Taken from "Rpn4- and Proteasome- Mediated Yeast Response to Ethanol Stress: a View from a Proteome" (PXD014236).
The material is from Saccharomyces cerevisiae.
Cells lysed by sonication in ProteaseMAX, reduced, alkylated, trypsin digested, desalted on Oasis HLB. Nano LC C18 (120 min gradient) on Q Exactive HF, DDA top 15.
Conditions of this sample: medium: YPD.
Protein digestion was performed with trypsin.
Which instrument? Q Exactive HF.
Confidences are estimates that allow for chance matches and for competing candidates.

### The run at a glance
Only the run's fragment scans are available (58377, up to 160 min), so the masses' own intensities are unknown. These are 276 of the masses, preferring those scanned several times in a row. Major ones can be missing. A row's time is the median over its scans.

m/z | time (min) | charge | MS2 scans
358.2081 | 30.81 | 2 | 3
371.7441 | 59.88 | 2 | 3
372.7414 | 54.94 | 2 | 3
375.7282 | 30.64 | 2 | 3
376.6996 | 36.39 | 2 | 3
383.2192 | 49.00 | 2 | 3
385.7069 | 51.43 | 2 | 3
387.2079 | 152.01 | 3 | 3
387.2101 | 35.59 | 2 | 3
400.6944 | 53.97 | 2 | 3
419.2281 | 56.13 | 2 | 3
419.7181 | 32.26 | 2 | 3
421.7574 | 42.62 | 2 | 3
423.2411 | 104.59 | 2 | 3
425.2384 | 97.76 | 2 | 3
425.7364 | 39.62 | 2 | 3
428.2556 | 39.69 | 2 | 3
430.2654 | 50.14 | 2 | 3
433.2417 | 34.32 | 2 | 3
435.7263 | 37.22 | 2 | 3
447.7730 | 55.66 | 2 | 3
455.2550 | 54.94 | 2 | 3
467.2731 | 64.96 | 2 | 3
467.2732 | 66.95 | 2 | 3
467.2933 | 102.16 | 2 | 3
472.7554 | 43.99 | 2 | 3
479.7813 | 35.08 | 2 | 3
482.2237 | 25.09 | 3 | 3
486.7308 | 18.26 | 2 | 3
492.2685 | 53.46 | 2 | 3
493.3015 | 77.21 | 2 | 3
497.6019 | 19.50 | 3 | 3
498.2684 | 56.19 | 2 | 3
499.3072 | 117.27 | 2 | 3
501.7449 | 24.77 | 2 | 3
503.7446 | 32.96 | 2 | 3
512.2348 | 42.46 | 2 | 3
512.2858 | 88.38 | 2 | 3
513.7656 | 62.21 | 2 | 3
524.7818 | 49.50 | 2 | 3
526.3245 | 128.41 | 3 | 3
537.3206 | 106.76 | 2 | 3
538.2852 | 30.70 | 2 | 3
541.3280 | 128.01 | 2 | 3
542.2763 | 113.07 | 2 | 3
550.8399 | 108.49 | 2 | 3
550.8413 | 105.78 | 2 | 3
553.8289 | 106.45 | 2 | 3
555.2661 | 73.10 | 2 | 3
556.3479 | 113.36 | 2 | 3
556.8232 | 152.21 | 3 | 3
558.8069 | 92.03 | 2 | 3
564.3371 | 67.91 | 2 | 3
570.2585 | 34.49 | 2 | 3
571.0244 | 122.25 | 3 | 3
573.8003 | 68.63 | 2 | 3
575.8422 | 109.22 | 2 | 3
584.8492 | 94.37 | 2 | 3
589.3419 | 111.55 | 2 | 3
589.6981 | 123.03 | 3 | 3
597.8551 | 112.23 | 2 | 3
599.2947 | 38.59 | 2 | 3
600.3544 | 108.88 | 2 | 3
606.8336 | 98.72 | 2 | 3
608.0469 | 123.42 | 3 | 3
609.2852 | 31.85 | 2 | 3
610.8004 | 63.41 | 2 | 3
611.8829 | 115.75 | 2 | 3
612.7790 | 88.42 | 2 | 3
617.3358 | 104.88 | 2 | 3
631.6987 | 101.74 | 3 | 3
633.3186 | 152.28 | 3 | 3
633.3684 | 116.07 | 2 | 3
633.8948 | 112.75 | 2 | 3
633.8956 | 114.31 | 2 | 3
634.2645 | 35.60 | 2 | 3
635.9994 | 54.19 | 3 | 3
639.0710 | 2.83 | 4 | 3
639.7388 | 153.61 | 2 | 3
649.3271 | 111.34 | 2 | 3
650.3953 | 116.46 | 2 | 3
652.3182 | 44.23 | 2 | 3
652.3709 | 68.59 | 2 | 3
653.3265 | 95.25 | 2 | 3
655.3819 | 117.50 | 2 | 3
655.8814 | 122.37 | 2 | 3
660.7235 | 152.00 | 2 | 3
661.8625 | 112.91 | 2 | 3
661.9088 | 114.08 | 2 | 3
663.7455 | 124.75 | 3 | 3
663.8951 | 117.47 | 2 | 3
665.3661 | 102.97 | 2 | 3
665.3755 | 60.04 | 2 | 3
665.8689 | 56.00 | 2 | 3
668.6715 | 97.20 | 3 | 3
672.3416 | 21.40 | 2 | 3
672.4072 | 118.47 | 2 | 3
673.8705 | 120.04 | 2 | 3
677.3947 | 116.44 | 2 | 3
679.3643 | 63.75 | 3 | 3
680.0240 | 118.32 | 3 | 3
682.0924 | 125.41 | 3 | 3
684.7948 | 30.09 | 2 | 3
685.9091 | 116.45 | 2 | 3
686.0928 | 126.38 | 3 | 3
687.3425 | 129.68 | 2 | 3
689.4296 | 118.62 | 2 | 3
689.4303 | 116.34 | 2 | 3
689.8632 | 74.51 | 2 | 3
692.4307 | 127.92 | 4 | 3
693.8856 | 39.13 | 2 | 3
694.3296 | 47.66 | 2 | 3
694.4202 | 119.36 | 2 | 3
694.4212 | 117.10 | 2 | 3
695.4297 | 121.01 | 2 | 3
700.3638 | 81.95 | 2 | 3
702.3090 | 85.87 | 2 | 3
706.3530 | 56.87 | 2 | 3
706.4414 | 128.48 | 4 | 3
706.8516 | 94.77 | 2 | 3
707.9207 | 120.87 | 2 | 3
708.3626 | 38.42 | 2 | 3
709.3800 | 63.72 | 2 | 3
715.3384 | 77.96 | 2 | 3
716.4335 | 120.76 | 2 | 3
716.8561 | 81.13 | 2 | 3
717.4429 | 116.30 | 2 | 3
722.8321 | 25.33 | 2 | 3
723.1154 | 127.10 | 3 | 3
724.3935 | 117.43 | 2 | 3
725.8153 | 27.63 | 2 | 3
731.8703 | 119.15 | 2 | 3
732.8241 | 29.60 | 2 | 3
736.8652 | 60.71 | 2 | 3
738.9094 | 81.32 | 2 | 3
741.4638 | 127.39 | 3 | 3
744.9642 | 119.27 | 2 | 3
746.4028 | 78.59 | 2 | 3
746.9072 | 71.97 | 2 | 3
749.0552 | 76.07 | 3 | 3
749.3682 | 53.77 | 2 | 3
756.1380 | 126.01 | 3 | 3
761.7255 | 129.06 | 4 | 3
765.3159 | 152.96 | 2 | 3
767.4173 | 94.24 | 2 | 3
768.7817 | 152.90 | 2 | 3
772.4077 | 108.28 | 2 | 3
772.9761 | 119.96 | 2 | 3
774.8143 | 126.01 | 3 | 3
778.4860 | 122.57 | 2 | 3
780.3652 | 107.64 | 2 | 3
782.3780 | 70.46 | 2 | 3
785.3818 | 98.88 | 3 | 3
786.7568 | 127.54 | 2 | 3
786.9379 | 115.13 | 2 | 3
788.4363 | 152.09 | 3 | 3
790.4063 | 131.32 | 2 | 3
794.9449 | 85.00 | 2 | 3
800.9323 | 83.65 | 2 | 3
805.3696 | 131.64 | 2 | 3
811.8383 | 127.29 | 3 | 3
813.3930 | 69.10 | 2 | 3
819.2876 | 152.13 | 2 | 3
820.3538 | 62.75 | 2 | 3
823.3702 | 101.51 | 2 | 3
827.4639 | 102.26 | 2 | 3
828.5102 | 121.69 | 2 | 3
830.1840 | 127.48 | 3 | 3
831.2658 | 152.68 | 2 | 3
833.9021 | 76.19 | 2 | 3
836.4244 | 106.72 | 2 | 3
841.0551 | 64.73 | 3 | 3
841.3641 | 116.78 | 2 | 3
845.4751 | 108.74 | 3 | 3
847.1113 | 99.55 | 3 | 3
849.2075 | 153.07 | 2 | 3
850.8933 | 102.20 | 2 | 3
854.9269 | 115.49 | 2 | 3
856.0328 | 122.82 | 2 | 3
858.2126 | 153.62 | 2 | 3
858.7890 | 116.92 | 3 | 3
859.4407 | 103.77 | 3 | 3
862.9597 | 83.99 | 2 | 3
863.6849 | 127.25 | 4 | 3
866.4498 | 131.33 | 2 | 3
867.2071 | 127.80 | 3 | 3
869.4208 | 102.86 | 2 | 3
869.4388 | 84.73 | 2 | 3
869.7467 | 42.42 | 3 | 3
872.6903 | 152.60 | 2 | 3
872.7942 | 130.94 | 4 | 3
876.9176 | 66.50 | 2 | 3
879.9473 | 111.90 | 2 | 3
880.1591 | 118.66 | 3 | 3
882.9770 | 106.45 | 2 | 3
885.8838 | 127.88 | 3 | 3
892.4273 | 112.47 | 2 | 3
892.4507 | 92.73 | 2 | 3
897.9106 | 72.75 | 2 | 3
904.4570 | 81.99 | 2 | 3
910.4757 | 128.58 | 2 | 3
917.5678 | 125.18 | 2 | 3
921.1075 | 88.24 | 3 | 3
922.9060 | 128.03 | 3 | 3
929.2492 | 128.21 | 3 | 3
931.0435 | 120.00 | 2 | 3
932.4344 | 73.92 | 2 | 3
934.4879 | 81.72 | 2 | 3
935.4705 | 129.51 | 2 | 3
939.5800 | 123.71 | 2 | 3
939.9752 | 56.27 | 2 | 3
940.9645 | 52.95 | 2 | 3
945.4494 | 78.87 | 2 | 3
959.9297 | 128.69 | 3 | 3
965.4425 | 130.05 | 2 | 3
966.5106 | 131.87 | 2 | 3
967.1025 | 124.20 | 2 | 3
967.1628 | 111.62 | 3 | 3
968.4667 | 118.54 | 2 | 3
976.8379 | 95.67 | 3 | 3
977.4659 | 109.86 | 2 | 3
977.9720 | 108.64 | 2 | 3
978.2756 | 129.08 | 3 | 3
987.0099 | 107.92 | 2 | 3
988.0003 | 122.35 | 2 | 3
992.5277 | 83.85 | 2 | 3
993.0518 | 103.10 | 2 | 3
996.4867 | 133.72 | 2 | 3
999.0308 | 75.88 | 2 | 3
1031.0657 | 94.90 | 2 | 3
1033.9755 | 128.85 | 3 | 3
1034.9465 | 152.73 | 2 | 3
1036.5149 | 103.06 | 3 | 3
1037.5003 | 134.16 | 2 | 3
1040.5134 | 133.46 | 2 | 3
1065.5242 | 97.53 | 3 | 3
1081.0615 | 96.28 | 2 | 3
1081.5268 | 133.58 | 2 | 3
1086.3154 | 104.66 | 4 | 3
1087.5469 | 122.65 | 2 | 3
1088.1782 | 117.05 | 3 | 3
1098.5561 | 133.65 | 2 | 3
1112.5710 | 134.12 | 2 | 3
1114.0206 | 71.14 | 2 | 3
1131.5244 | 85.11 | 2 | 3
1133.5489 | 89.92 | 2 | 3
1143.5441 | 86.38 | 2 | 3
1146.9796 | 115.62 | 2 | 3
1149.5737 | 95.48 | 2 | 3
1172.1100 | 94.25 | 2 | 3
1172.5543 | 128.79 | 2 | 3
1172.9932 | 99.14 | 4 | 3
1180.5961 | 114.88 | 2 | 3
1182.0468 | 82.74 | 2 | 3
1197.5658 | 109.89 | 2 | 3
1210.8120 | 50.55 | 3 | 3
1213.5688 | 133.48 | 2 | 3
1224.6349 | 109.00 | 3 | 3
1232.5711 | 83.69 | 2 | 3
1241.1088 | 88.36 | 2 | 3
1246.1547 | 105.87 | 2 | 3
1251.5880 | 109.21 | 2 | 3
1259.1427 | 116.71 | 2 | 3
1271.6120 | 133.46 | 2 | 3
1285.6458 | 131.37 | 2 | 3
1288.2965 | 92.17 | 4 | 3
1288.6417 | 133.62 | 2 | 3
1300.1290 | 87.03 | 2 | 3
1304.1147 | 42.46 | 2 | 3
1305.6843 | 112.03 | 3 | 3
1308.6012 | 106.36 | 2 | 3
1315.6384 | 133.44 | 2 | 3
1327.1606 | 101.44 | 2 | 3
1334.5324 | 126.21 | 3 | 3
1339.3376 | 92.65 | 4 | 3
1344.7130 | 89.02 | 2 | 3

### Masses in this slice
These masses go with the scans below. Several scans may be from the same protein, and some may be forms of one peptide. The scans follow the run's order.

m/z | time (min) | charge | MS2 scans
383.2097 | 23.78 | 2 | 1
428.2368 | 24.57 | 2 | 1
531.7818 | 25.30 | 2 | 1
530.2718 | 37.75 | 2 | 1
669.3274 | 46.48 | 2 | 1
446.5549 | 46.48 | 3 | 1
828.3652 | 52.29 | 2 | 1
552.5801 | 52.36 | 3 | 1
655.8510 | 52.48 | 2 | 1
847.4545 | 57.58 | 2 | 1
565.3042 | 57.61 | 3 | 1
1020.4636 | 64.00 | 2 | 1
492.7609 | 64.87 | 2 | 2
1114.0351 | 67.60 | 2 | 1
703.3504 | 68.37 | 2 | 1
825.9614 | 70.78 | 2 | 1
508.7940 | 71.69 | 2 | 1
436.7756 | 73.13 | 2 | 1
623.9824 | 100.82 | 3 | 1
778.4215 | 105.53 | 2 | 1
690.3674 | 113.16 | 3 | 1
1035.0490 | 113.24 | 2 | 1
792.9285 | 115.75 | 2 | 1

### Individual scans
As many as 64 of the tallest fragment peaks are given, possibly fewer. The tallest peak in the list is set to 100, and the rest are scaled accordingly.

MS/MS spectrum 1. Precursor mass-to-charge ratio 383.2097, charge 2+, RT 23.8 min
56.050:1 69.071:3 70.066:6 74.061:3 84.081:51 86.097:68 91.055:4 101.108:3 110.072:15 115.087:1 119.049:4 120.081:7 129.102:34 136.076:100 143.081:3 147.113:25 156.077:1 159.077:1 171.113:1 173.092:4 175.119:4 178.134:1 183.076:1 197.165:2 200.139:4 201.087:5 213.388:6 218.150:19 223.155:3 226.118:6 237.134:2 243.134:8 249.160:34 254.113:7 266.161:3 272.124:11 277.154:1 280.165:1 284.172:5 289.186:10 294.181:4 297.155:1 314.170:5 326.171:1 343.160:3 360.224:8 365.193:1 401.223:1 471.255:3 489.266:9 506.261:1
Matched peaks:
ion	m/z
y1	147.113
y2	218.150
y3	289.186
y4	360.224
y5	489.266
b2	277.154
y1-H2O	129.102
y2-H2O	200.139
y5-H2O	471.255
a2	249.160
AA-CO internal	115.087
AA internal	143.081
EA-CO internal	173.092
EA-H2O internal	183.076
EA internal	201.087
IE internal	243.134
EAA-H2O internal	254.113
EAA internal	272.124
IEA internal	314.170
EAAA internal	343.160
immonium K-NH3	84.081
immonium L/I	86.097
immonium K	101.108
immonium Y	136.076
Leading candidate: YIEAAAK
Estimated confidence: 99%
From: Clathrin heavy chain (CHC1, P22137)

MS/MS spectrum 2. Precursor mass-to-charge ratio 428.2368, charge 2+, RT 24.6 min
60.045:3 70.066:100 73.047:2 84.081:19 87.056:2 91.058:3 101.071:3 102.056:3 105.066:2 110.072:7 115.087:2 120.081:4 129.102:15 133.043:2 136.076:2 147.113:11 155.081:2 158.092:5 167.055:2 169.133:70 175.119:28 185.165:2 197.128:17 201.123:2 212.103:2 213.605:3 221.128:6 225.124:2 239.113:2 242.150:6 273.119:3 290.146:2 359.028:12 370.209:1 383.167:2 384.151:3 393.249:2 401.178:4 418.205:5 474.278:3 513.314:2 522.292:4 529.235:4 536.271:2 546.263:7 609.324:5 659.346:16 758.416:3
Matched peaks:
ion	m/z
y1	175.119
y2	290.146
y3	418.205
y4	546.263
y5	659.346
y6	758.416
b2	197.128
y1-NH3	158.092
y2-NH3	273.119
y3-NH3	401.178
y4-NH3	529.235
a2	169.133
LQ internal	242.150
LQQ internal	370.209
immonium P	70.066
immonium Q	101.071
Leading candidate: PVLQQDR
Estimated confidence: 99%
From: Clathrin heavy chain (CHC1, P22137)

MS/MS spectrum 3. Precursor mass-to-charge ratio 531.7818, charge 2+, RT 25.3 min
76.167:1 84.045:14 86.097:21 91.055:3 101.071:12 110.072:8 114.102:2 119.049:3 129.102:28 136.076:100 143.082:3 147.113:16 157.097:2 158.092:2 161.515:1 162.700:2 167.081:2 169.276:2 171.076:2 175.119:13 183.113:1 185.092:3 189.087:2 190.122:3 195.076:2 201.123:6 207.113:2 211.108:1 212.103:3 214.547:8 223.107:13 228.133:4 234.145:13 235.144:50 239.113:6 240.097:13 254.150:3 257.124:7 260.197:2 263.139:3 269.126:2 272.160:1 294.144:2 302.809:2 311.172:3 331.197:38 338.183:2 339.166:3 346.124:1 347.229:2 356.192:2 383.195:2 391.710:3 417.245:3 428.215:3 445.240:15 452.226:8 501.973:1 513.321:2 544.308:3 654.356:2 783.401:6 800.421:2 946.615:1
Matched peaks:
ion	m/z
y1	147.113
y2	234.145
y3	331.197
y4	445.240
y5	544.308
y7	800.421
b2	263.139
y1-H2O	129.102
y4-NH3	428.215
y6-H2O	654.356
y7-NH3	783.401
y7-H2O²⁺	391.710
a2	235.144
PS-CO internal	157.097
PS-H2O internal	167.081
PS internal	185.092
NP internal	212.103
VQ internal	228.133
QQ internal	257.124
VNP internal	311.172
VQQ internal	356.192
immonium Q-NH3	84.045
immonium Q	101.071
immonium Y	136.076
Leading candidate: YVQQVNPSK
Estimated confidence: 99%
From: Clathrin heavy chain (CHC1, P22137)

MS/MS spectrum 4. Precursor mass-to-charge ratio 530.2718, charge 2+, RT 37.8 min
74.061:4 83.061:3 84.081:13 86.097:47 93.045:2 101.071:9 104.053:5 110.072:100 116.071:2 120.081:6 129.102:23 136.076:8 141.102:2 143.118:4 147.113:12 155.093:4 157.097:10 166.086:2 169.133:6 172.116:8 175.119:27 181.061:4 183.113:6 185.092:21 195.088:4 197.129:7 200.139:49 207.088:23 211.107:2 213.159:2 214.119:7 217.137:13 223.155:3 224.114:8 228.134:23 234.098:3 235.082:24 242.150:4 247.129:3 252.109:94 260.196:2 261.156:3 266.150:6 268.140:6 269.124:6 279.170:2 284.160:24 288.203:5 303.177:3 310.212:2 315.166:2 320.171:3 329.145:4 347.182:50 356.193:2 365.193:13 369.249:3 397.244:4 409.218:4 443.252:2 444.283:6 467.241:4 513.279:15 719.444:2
Matched peaks: none
Leading candidate: unknown

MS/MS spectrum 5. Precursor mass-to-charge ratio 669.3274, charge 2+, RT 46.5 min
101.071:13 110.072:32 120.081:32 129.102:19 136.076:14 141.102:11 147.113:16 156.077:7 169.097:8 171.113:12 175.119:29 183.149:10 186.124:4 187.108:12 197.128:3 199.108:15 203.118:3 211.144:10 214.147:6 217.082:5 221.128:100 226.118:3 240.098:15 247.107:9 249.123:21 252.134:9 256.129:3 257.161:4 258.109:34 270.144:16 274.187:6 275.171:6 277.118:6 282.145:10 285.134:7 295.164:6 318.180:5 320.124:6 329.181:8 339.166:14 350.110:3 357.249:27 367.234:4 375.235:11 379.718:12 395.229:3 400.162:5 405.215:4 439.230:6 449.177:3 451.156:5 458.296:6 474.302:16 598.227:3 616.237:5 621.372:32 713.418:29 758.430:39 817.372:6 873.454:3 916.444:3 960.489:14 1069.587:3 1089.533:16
Matched peaks:
ion	m/z
y1	175.119
y2	274.187
y3	375.235
y4	474.302
y5	621.372
y6	758.430
y6²⁺	379.718
y7	873.454
y8	960.489
y9	1089.533
b2	249.123
y2-NH3	257.161
a2	221.128
ES internal	217.082
FE internal	277.118
HF internal	285.134
DHF internal	400.162
immonium H	110.072
immonium F	120.081
Leading candidate: TFESDHFVTVR
Estimated confidence: 99%
From: Clathrin heavy chain (CHC1, P22137)

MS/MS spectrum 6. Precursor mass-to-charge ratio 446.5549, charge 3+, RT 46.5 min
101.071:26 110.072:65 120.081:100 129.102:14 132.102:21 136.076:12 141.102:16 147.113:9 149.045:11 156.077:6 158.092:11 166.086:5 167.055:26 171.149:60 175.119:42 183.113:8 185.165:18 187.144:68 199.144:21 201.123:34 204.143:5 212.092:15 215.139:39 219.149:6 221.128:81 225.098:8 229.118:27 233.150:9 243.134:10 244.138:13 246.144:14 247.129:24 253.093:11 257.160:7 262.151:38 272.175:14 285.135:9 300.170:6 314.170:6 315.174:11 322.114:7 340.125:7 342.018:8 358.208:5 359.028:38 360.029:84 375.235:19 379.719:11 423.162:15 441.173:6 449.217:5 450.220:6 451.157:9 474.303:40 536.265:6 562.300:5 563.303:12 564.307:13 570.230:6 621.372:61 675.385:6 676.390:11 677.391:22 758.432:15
The same neutral mass as scan 5, in a different charge state and at about the same time. Shared peaks include scan 5's y1, y3, y4, y5, y6 and y6²⁺.
Matched peaks:
ion	m/z
y1	175.119
y3	375.235
y4	474.303
y5	621.372
y6	758.432
y6²⁺	379.719
y1-NH3	158.092
y2-NH3	257.160
y3-NH3	358.208
y9-H2O²⁺	536.265
a2	221.128
SDH-H2O internal	322.114
SDH internal	340.125
immonium H	110.072
immonium F	120.081
Leading candidate: TFESDHFVTVR
Estimated confidence: 99%
From: Clathrin heavy chain (CHC1, P22137)

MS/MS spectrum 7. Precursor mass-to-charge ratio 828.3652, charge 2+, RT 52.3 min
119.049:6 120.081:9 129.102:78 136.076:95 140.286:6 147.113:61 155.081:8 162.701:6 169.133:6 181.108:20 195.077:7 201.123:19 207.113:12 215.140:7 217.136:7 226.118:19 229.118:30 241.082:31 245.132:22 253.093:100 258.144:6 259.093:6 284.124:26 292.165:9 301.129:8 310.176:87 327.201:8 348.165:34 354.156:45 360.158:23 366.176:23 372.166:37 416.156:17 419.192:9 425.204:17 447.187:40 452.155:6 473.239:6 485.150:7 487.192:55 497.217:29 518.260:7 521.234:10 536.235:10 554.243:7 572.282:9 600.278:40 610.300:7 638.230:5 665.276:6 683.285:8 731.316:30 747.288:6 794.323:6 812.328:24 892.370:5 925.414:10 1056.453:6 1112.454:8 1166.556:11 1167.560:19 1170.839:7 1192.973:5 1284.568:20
Matched peaks:
ion	m/z
y1	147.113
y2	310.176
y3	425.204
y4	554.243
y5	683.285
y6	812.328
y7	925.414
y8	1056.453
y10	1284.568
b3	372.166
b4	487.192
b5	600.278
b6	731.316
y1-H2O	129.102
y2-H2O	292.165
y4-H2O	536.235
y5-H2O	665.276
y6-H2O	794.323
b3-H2O	354.156
a2	207.113
a5	572.282
DL-CO internal	201.123
LM-CO internal	217.136
DL internal	229.118
EE-H2O internal	241.082
LM internal	245.132
HD internal	253.093
EE internal	259.093
YH internal	301.129
DLM internal	360.158
HDL internal	366.176
YHD internal	416.156
DLMI internal	473.239
HDLM internal	497.217
immonium Y	136.076
Leading candidate: AYHDLMIEEEDYK
Estimated confidence: 99%
From: Clathrin heavy chain (CHC1, P22137)

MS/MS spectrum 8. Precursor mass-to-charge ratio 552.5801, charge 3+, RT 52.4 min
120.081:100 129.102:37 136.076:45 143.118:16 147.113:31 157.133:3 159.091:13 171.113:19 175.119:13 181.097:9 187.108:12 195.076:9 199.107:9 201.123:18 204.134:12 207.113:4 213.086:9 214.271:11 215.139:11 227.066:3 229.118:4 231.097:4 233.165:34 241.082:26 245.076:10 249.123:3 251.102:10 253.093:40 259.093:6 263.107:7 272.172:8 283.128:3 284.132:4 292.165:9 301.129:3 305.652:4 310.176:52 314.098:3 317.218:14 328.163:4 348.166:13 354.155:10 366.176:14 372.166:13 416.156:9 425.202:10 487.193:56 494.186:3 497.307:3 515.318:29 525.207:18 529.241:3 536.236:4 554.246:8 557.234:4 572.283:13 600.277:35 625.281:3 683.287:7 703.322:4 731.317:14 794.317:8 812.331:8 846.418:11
Same neutral mass as scan 7, at another charge and at about the same time. Shared peaks include that scan's b5, b6, y1, y2, y3, y4, y5 and y6.
Matched peaks:
ion	m/z
y1	147.113
y2	310.176
y3	425.202
y4	554.246
y5	683.287
y6	812.331
b3	372.166
b4	487.193
b5	600.277
b6	731.317
y1-H2O	129.102
y2-H2O	292.165
y4-H2O	536.236
y6-H2O	794.317
b3-H2O	354.155
a2	207.113
a5	572.283
a6	703.322
HDL internal	366.176
YHD internal	416.156
YHDL internal	529.241
immonium Y	136.076
Leading candidate: AYHDLMIEEEDYK
Estimated confidence: 99%
From: Clathrin heavy chain (CHC1, P22137)

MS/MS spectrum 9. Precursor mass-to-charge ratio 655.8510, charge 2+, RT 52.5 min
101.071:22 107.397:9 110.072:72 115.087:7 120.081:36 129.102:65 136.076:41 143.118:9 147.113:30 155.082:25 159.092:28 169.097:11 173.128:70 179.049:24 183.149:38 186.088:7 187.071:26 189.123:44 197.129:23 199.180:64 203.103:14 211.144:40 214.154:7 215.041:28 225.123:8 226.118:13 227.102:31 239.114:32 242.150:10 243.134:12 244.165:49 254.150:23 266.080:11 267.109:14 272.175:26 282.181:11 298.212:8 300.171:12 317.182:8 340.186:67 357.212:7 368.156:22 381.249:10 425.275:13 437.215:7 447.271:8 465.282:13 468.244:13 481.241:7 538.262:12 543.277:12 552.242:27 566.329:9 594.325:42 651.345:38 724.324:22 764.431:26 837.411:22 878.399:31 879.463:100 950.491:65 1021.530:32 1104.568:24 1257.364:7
Matched peaks:
ion	m/z
y2	189.123
b4	465.282
b5	594.325
b6	651.345
b7	764.431
b8	879.463
b9	950.491
b10	1021.530
b4-H2O	447.271
b11-H2O	1104.568
a2	199.180
a5	566.329
THE internal	368.156
HEGL internal	437.215
ITHE internal	481.241
immonium H	110.072
Leading candidate: IITHEGLDAATVA
Estimated confidence: 99%
From: Eukaryotic translation initiation factor 3 subunit I (TIF34, P40217)

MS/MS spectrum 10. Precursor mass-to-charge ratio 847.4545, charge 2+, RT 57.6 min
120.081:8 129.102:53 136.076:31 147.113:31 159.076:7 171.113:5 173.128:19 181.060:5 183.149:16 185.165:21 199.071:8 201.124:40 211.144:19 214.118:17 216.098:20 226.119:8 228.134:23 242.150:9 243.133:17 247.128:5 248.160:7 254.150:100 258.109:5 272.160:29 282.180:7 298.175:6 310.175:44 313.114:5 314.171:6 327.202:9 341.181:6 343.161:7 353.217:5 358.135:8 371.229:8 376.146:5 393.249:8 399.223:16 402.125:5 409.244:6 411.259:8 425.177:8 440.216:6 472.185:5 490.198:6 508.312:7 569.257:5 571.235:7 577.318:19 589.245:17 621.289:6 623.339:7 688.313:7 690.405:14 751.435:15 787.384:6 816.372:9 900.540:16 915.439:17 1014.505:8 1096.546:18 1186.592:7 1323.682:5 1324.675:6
Matched peaks:
ion	m/z
y1	147.113
y2	310.175
y3	409.244
y4	508.312
y5	623.339
y6	751.435
y9	1096.546
y11	1323.682
b2	159.076
b3	272.160
b4	371.229
b11	1186.592
y1-H2O	129.102
b3-H2O	254.150
b4-H2O	353.217
DVV internal	314.171
LVN internal	327.202
immonium Y	136.076
y11 iso1	1324.675
Leading candidate: ASLVNLTEDKDVVYK
Estimated confidence: 99%
From: Clathrin heavy chain (CHC1, P22137)

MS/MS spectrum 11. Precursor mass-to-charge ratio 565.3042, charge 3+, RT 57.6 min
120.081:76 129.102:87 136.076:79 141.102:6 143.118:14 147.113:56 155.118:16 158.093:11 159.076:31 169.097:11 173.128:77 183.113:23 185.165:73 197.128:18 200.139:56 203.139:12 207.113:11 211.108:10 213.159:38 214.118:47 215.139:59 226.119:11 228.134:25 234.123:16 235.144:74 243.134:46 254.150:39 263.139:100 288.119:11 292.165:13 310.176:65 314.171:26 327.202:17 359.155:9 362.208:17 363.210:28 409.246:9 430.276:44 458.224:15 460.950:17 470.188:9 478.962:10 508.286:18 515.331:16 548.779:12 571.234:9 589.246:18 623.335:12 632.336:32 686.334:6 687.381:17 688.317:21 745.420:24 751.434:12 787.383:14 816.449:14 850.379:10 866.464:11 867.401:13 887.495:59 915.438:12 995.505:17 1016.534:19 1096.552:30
Same neutral mass as scan 10, at another charge and at about the same time. The peaks in common include that scan's b2, y1, y2, y3, y5, y6 and y9.
Matched peaks:
ion	m/z
y1	147.113
y2	310.176
y3	409.246
y5	623.335
y6	751.434
y7	866.464
y8	995.505
y9	1096.552
y9²⁺	548.779
b2	159.076
y1-H2O	129.102
y2-H2O	292.165
b3-H2O	254.150
DVV internal	314.171
LVN internal	327.202
DKD internal	359.155
VVY internal	362.208
NLTE internal	458.224
immonium Y	136.076
Leading candidate: ASLVNLTEDKDVVYK
Estimated confidence: 99%
From: Clathrin heavy chain (CHC1, P22137)

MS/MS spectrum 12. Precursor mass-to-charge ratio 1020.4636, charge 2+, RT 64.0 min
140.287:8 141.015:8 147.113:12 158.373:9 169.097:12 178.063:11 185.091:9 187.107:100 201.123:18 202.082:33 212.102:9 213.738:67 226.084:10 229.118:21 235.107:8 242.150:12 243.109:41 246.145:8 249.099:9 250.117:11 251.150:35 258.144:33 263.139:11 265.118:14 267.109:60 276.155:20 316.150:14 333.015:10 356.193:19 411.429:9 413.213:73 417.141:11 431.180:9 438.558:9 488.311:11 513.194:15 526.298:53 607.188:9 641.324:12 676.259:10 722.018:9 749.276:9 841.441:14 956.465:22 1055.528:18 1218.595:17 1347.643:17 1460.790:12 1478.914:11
Matched peaks:
ion	m/z
y1	147.113
y2	276.155
y3	413.213
y4	526.298
y5	641.324
y7	841.441
y8	956.465
y9	1055.528
y10	1218.595
y11	1347.643
y2-H2O	258.144
b5-NH3	513.194
b6-NH3	676.259
a2	187.107
SI internal	201.123
SN internal	202.082
ID internal	229.118
HE-H2O internal	249.099
LH internal	251.150
YV internal	263.139
HE internal	267.109
DSI internal	316.150
DSID internal	431.180
Leading candidate: DVSNNYEYVDSIDLHEK
Estimated confidence: 99%
From: Eukaryotic translation initiation factor 3 subunit I (TIF34, P40217)

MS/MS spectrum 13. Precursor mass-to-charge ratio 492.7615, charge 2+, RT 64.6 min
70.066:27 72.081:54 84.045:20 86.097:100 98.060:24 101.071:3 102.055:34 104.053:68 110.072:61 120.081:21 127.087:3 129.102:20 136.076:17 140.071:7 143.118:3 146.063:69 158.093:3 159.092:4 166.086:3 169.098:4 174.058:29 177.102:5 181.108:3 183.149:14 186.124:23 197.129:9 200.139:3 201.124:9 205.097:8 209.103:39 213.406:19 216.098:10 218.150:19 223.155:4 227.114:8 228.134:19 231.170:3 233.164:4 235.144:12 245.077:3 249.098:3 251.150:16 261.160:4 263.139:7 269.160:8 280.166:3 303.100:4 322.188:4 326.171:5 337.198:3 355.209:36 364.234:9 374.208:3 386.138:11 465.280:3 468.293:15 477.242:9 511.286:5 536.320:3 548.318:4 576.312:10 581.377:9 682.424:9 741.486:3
Matched peaks:
ion	m/z
y2	218.150
y3	355.209
y4	468.293
y5	581.377
y6	682.424
b1	174.058
b2	303.100
y1-H2O	129.102
y2-H2O	200.139
y2-NH3	201.124
y3-H2O	337.198
b3-H2O	386.138
a1	146.063
HA-CO internal	181.108
HA internal	209.103
LH-CO internal	223.155
LH internal	251.150
LHA internal	322.188
LLH internal	364.234
TLLH internal	465.280
immonium E-H2O	84.045
immonium L/I	86.097
immonium E	102.055
immonium M	104.053
immonium H	110.072
Leading candidate: [Acetyl]-METLLHAK
Estimated confidence: 99%
From: Essential for maintenance of the cell wall protein 1 (EMW1, P42842)

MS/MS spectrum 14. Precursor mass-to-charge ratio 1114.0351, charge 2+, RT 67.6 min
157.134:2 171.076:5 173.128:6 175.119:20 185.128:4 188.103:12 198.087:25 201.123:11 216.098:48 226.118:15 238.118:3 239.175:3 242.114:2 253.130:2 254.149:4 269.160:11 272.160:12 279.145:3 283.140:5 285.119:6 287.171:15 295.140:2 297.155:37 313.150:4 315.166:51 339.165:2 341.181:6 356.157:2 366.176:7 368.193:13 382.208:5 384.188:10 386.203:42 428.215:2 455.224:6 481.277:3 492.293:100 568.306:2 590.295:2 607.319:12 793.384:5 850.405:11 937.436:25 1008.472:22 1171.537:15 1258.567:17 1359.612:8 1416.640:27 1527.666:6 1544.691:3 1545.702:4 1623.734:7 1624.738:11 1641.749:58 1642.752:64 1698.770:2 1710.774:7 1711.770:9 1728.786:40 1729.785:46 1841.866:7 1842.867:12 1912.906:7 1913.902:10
Matched peaks:
ion	m/z
y1	175.119
y4	492.293
y5	607.319
y7	793.384
y8	850.405
y9	937.436
y10	1008.472
y11	1171.537
y12	1258.567
y13	1359.612
y14	1416.640
y15	1544.691
y16	1641.749
y17	1728.786
y18	1841.866
y19	1912.906
b2	216.098
b3	315.166
b4	386.203
y5-NH3	590.295
y15-NH3	1527.666
y16-H2O	1623.734
y17-H2O	1710.774
b2-H2O	198.087
b3-H2O	297.155
b4-H2O	368.193
b5-H2O	481.277
b6-H2O	568.306
a2	188.103
a3	287.171
AI-CO internal	157.134
TV-CO internal	173.128
AI internal	185.128
TV internal	201.123
PQ internal	226.118
TVA-H2O internal	254.149
TVA internal	272.160
PQG internal	283.140
SPQ-H2O internal	295.140
SPQ internal	313.150
PQGT internal	384.188
y15 iso1	1545.702
y16-H2O iso1	1624.738
y16 iso1	1642.752
y17-H2O iso1	1711.770
y17 iso1	1729.785
y18 iso1	1842.867
y19 iso1	1913.902
Leading candidate: NTVAISPQGTSYASGGEDGFIR
Estimated confidence: 99%
From: Eukaryotic translation initiation factor 3 subunit I (TIF34, P40217)

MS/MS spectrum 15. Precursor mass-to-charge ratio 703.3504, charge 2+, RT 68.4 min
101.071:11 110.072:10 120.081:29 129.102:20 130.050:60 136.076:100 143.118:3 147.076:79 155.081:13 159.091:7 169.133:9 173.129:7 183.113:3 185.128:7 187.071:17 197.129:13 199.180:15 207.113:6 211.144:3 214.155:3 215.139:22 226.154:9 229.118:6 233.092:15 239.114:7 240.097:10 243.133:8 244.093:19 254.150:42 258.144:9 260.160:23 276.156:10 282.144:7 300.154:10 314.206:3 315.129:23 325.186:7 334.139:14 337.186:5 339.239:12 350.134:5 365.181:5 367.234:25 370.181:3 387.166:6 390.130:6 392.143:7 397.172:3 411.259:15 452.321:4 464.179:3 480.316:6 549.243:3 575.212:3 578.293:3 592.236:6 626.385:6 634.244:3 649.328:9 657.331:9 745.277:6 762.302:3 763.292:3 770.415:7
Matched peaks:
ion	m/z
y5	578.293
y6	649.328
b2	187.071
b3	300.154
y1-H2O	129.102
b3-H2O	282.144
b4-H2O	397.172
immonium W	159.091
Leading candidate: EGLDAATVAGWSTK
Estimated confidence: 50%
From: Eukaryotic translation initiation factor 3 subunit I (TIF34, P40217), if the peptide is right

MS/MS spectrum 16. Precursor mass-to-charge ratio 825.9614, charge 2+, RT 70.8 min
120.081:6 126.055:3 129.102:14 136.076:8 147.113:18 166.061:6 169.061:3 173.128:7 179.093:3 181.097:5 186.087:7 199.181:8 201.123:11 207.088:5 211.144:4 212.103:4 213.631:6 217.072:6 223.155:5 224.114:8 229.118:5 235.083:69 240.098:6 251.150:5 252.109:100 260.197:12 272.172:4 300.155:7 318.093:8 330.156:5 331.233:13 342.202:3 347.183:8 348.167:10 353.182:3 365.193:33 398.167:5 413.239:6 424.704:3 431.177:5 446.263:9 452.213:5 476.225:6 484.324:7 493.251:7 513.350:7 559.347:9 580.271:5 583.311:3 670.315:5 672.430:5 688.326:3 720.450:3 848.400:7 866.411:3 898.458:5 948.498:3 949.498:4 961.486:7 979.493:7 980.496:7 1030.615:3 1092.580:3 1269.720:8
Matched peaks:
ion	m/z
y1	147.113
y2	260.197
y3	331.233
y4	446.263
y5	559.347
y6	672.430
y10	1030.615
b2	252.109
b3	365.193
b4	493.251
b8	866.411
b9	979.493
b10	1092.580
y1-H2O	129.102
b2-NH3	235.083
b3-H2O	347.183
b3-NH3	348.167
b4-NH3	476.225
b8-H2O	848.400
b8-H2O²⁺	424.704
b9-H2O	961.486
a2	224.114
SL-CO internal	173.128
QG internal	186.087
SL internal	201.123
HI-CO internal	223.155
LD internal	229.118
HI internal	251.150
LDA internal	300.155
LLD internal	342.202
LLDA internal	413.239
b9 iso1	980.496
Leading candidate: NHIQQGTSLLLDALK
Estimated confidence: 99%
From: Clathrin heavy chain (CHC1, P22137)

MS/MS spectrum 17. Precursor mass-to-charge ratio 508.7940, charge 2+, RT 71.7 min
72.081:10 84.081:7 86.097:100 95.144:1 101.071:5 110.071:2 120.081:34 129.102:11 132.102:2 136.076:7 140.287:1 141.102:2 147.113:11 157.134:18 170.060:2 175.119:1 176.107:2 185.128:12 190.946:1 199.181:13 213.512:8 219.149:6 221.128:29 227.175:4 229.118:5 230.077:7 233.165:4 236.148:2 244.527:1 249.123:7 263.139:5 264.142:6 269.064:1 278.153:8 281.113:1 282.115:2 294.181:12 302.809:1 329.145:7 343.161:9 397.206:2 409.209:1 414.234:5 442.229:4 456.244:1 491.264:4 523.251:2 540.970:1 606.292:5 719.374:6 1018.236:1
Matched peaks:
ion	m/z
y1	147.113
y2	278.153
y4	491.264
y5	606.292
y6	719.374
b2	185.128
y1-H2O	129.102
a2	157.134
IL-CO internal	199.181
IL internal	227.175
LD internal	229.118
DN internal	230.077
DNV internal	329.145
LDN internal	343.161
LDNV internal	442.229
ILDN internal	456.244
immonium V	72.081
immonium K-NH3	84.081
immonium L/I	86.097
Leading candidate: LAILDNVMK
Estimated confidence: 90%
From: Eukaryotic translation initiation factor 3 subunit I (TIF34, P40217)

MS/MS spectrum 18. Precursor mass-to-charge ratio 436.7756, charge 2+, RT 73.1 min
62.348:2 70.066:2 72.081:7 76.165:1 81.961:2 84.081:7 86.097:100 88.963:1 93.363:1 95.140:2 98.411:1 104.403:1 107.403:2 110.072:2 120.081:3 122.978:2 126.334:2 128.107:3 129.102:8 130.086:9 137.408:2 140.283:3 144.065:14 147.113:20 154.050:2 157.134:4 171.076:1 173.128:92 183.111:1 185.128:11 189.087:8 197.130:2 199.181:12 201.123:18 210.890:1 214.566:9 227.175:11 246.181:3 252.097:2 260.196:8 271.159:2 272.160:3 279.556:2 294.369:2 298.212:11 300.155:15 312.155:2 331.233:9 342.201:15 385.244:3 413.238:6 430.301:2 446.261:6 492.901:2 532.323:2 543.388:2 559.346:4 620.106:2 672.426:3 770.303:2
Compared with scan 16, the neutral mass is about 778.37 Da lighter. Recurring here: that scan's y1, y2, y3, y4, y5 and y6. Moved by the same mass: that scan's b9 to 201.123 (b2 here).
Matched peaks:
ion	m/z
y1	147.113
y2	260.196
y3	331.233
y4	446.261
y5	559.346
y6	672.426
b2	201.123
y1-H2O	129.102
y1-NH3	130.086
b2-H2O	183.111
a2	173.128
AL-CO internal	157.134
AL internal	185.128
LL-CO internal	199.181
LL internal	227.175
LDA internal	300.155
LLD internal	342.201
LLDA internal	413.238
immonium K-NH3	84.081
immonium L/I	86.097
Leading candidate: SLLLDALK
Estimated confidence: 99%
From: Clathrin heavy chain (CHC1, P22137)

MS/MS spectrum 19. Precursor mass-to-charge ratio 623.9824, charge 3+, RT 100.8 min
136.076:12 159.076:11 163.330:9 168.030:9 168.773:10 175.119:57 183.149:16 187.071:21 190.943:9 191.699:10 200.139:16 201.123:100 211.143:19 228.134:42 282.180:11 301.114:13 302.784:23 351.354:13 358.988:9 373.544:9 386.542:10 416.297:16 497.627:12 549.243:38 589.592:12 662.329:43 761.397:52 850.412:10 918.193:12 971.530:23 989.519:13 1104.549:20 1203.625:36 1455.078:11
Matched peaks:
ion	m/z
y1	175.119
y4	549.243
y5	662.329
y6	761.397
y8	971.530
b2	187.071
b3	301.114
a2	159.076
Leading candidate: DANLEDQLPLVIVC[Carbamidomethyl]DR
Estimated confidence: 90%
From: Clathrin heavy chain (CHC1, P22137)
Probable second peptide in the scan: DLLNLVVDESEIDKLR (3+, m/z 624.34): y3 416.297, y8 989.519, y9 1104.549, y10 1203.625

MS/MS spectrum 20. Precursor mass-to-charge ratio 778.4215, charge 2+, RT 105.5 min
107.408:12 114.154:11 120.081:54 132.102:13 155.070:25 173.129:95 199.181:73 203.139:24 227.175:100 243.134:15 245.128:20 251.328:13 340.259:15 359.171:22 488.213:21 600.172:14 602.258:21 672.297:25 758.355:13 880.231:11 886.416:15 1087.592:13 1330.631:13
Matched peaks:
ion	m/z
y1	132.102
y2	203.139
b2	227.175
b3	340.259
y8-NH3	886.416
a2	199.181
LE internal	243.134
PF internal	245.128
PFN internal	359.171
PFNE internal	488.213
PFNEN internal	602.258
PSPFNE internal	672.297
immonium F	120.081
Leading candidate: IILEPSPFNENVAL
Estimated confidence: 80%
From: Clathrin heavy chain (CHC1, P22137), if the peptide is right

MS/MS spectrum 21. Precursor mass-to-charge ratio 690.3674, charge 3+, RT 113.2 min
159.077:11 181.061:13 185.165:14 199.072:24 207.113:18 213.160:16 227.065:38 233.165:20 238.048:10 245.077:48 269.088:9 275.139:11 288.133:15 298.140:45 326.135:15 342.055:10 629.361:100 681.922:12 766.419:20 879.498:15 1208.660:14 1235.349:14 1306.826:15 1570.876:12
Matched peaks:
ion	m/z
y6	629.361
y7	766.419
y8	879.498
y11	1208.660
b2	245.077
b2-H2O	227.065
b3-H2O	326.135
AS internal	159.077
IV-CO internal	185.165
IV internal	213.160
Leading candidate: EDVASFIVESLLHPNATVK
Estimated confidence: 90%
From: UPF0659 protein YMR090W (YMR090W, Q04304)

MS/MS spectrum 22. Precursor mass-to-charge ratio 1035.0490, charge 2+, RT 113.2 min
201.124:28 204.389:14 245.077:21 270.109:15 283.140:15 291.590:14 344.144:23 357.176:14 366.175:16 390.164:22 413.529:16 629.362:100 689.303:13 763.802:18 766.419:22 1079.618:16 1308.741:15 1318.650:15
The same neutral mass as scan 21, at another charge and at about the same time. The peaks in common include that scan's b2, y6 and y7.
Matched peaks:
ion	m/z
y6	629.362
y7	766.419
y10	1079.618
b2	245.077
b3	344.144
SL internal	201.124
PNA internal	283.140
Leading candidate: EDVASFIVESLLHPNATVK
Estimated confidence: 90%
From: UPF0659 protein YMR090W (YMR090W, Q04304)

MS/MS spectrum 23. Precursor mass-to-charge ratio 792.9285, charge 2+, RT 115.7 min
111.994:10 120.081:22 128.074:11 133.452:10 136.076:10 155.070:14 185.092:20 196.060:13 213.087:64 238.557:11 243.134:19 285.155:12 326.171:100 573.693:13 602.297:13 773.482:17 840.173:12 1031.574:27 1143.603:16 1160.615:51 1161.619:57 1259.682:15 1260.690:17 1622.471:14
Matched peaks:
ion	m/z
y7	773.482
y9	1031.574
y10	1160.615
y11	1259.682
b2	213.087
b3	326.171
a2	185.092
EL internal	243.134
y10 iso1	1161.619
y11 iso1	1260.690
Leading candidate: DPLVEEELTALLSR
Estimated confidence: 90%
From: Essential for maintenance of the cell wall protein 1 (EMW1, P42842)

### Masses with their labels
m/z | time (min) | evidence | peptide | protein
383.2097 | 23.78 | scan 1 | YIEAAAK | CHC1
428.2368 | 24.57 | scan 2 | PVLQQDR | CHC1
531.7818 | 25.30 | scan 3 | YVQQVNPSK | CHC1
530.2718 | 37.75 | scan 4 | unknown | -
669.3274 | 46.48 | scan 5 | TFESDHFVTVR | CHC1
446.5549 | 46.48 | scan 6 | TFESDHFVTVR | CHC1
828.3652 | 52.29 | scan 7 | AYHDLMIEEEDYK | CHC1
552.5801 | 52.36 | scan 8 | AYHDLMIEEEDYK | CHC1
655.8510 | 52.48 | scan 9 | IITHEGLDAATVA | TIF34
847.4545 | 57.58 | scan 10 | ASLVNLTEDKDVVYK | CHC1
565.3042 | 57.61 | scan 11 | ASLVNLTEDKDVVYK | CHC1
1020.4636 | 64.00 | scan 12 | DVSNNYEYVDSIDLHEK | TIF34
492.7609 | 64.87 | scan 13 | [Acetyl]-METLLHAK | EMW1
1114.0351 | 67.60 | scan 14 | NTVAISPQGTSYASGGEDGFIR | TIF34
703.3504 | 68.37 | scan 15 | EGLDAATVAGWSTK (uncertain) | TIF34, if the peptide is right
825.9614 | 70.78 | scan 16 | NHIQQGTSLLLDALK | CHC1
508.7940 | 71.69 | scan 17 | LAILDNVMK | TIF34
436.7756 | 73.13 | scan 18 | SLLLDALK | CHC1
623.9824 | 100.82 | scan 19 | DANLEDQLPLVIVC[Carbamidomethyl]DR | CHC1
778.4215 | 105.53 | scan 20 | IILEPSPFNENVAL (uncertain) | CHC1, if the peptide is right
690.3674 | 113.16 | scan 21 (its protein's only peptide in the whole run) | EDVASFIVESLLHPNATVK | YMR090W (rests on one peptide)
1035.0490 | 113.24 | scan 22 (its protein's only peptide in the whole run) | EDVASFIVESLLHPNATVK | YMR090W (rests on one peptide)
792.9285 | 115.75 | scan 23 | DPLVEEELTALLSR | EMW1

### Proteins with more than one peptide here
- Scans 1, 2, 3, 5, 6, 7, 8, 10, 11, 16, 18 and 19: 9 peptides of Clathrin heavy chain (CHC1, P22137). These scans cover residues 30-40, 442-448, 563-577, 722-743, 771-786, 809-817 and 1472-1484 of its 1653 residues. Scan 20 may belong here too.
- Scans 9, 12, 14 and 17: 4 peptides of Eukaryotic translation initiation factor 3 subunit I (TIF34, P40217). These scans cover residues 109-117, 147-159, 181-197 and 297-318 of its 347 residues. Scan 15 may belong here too.
- Scans 13 and 23: 2 peptides of Essential for maintenance of the cell wall protein 1 (EMW1, P42842). These scans cover residues 1-8 and 419-432 of its 904 residues.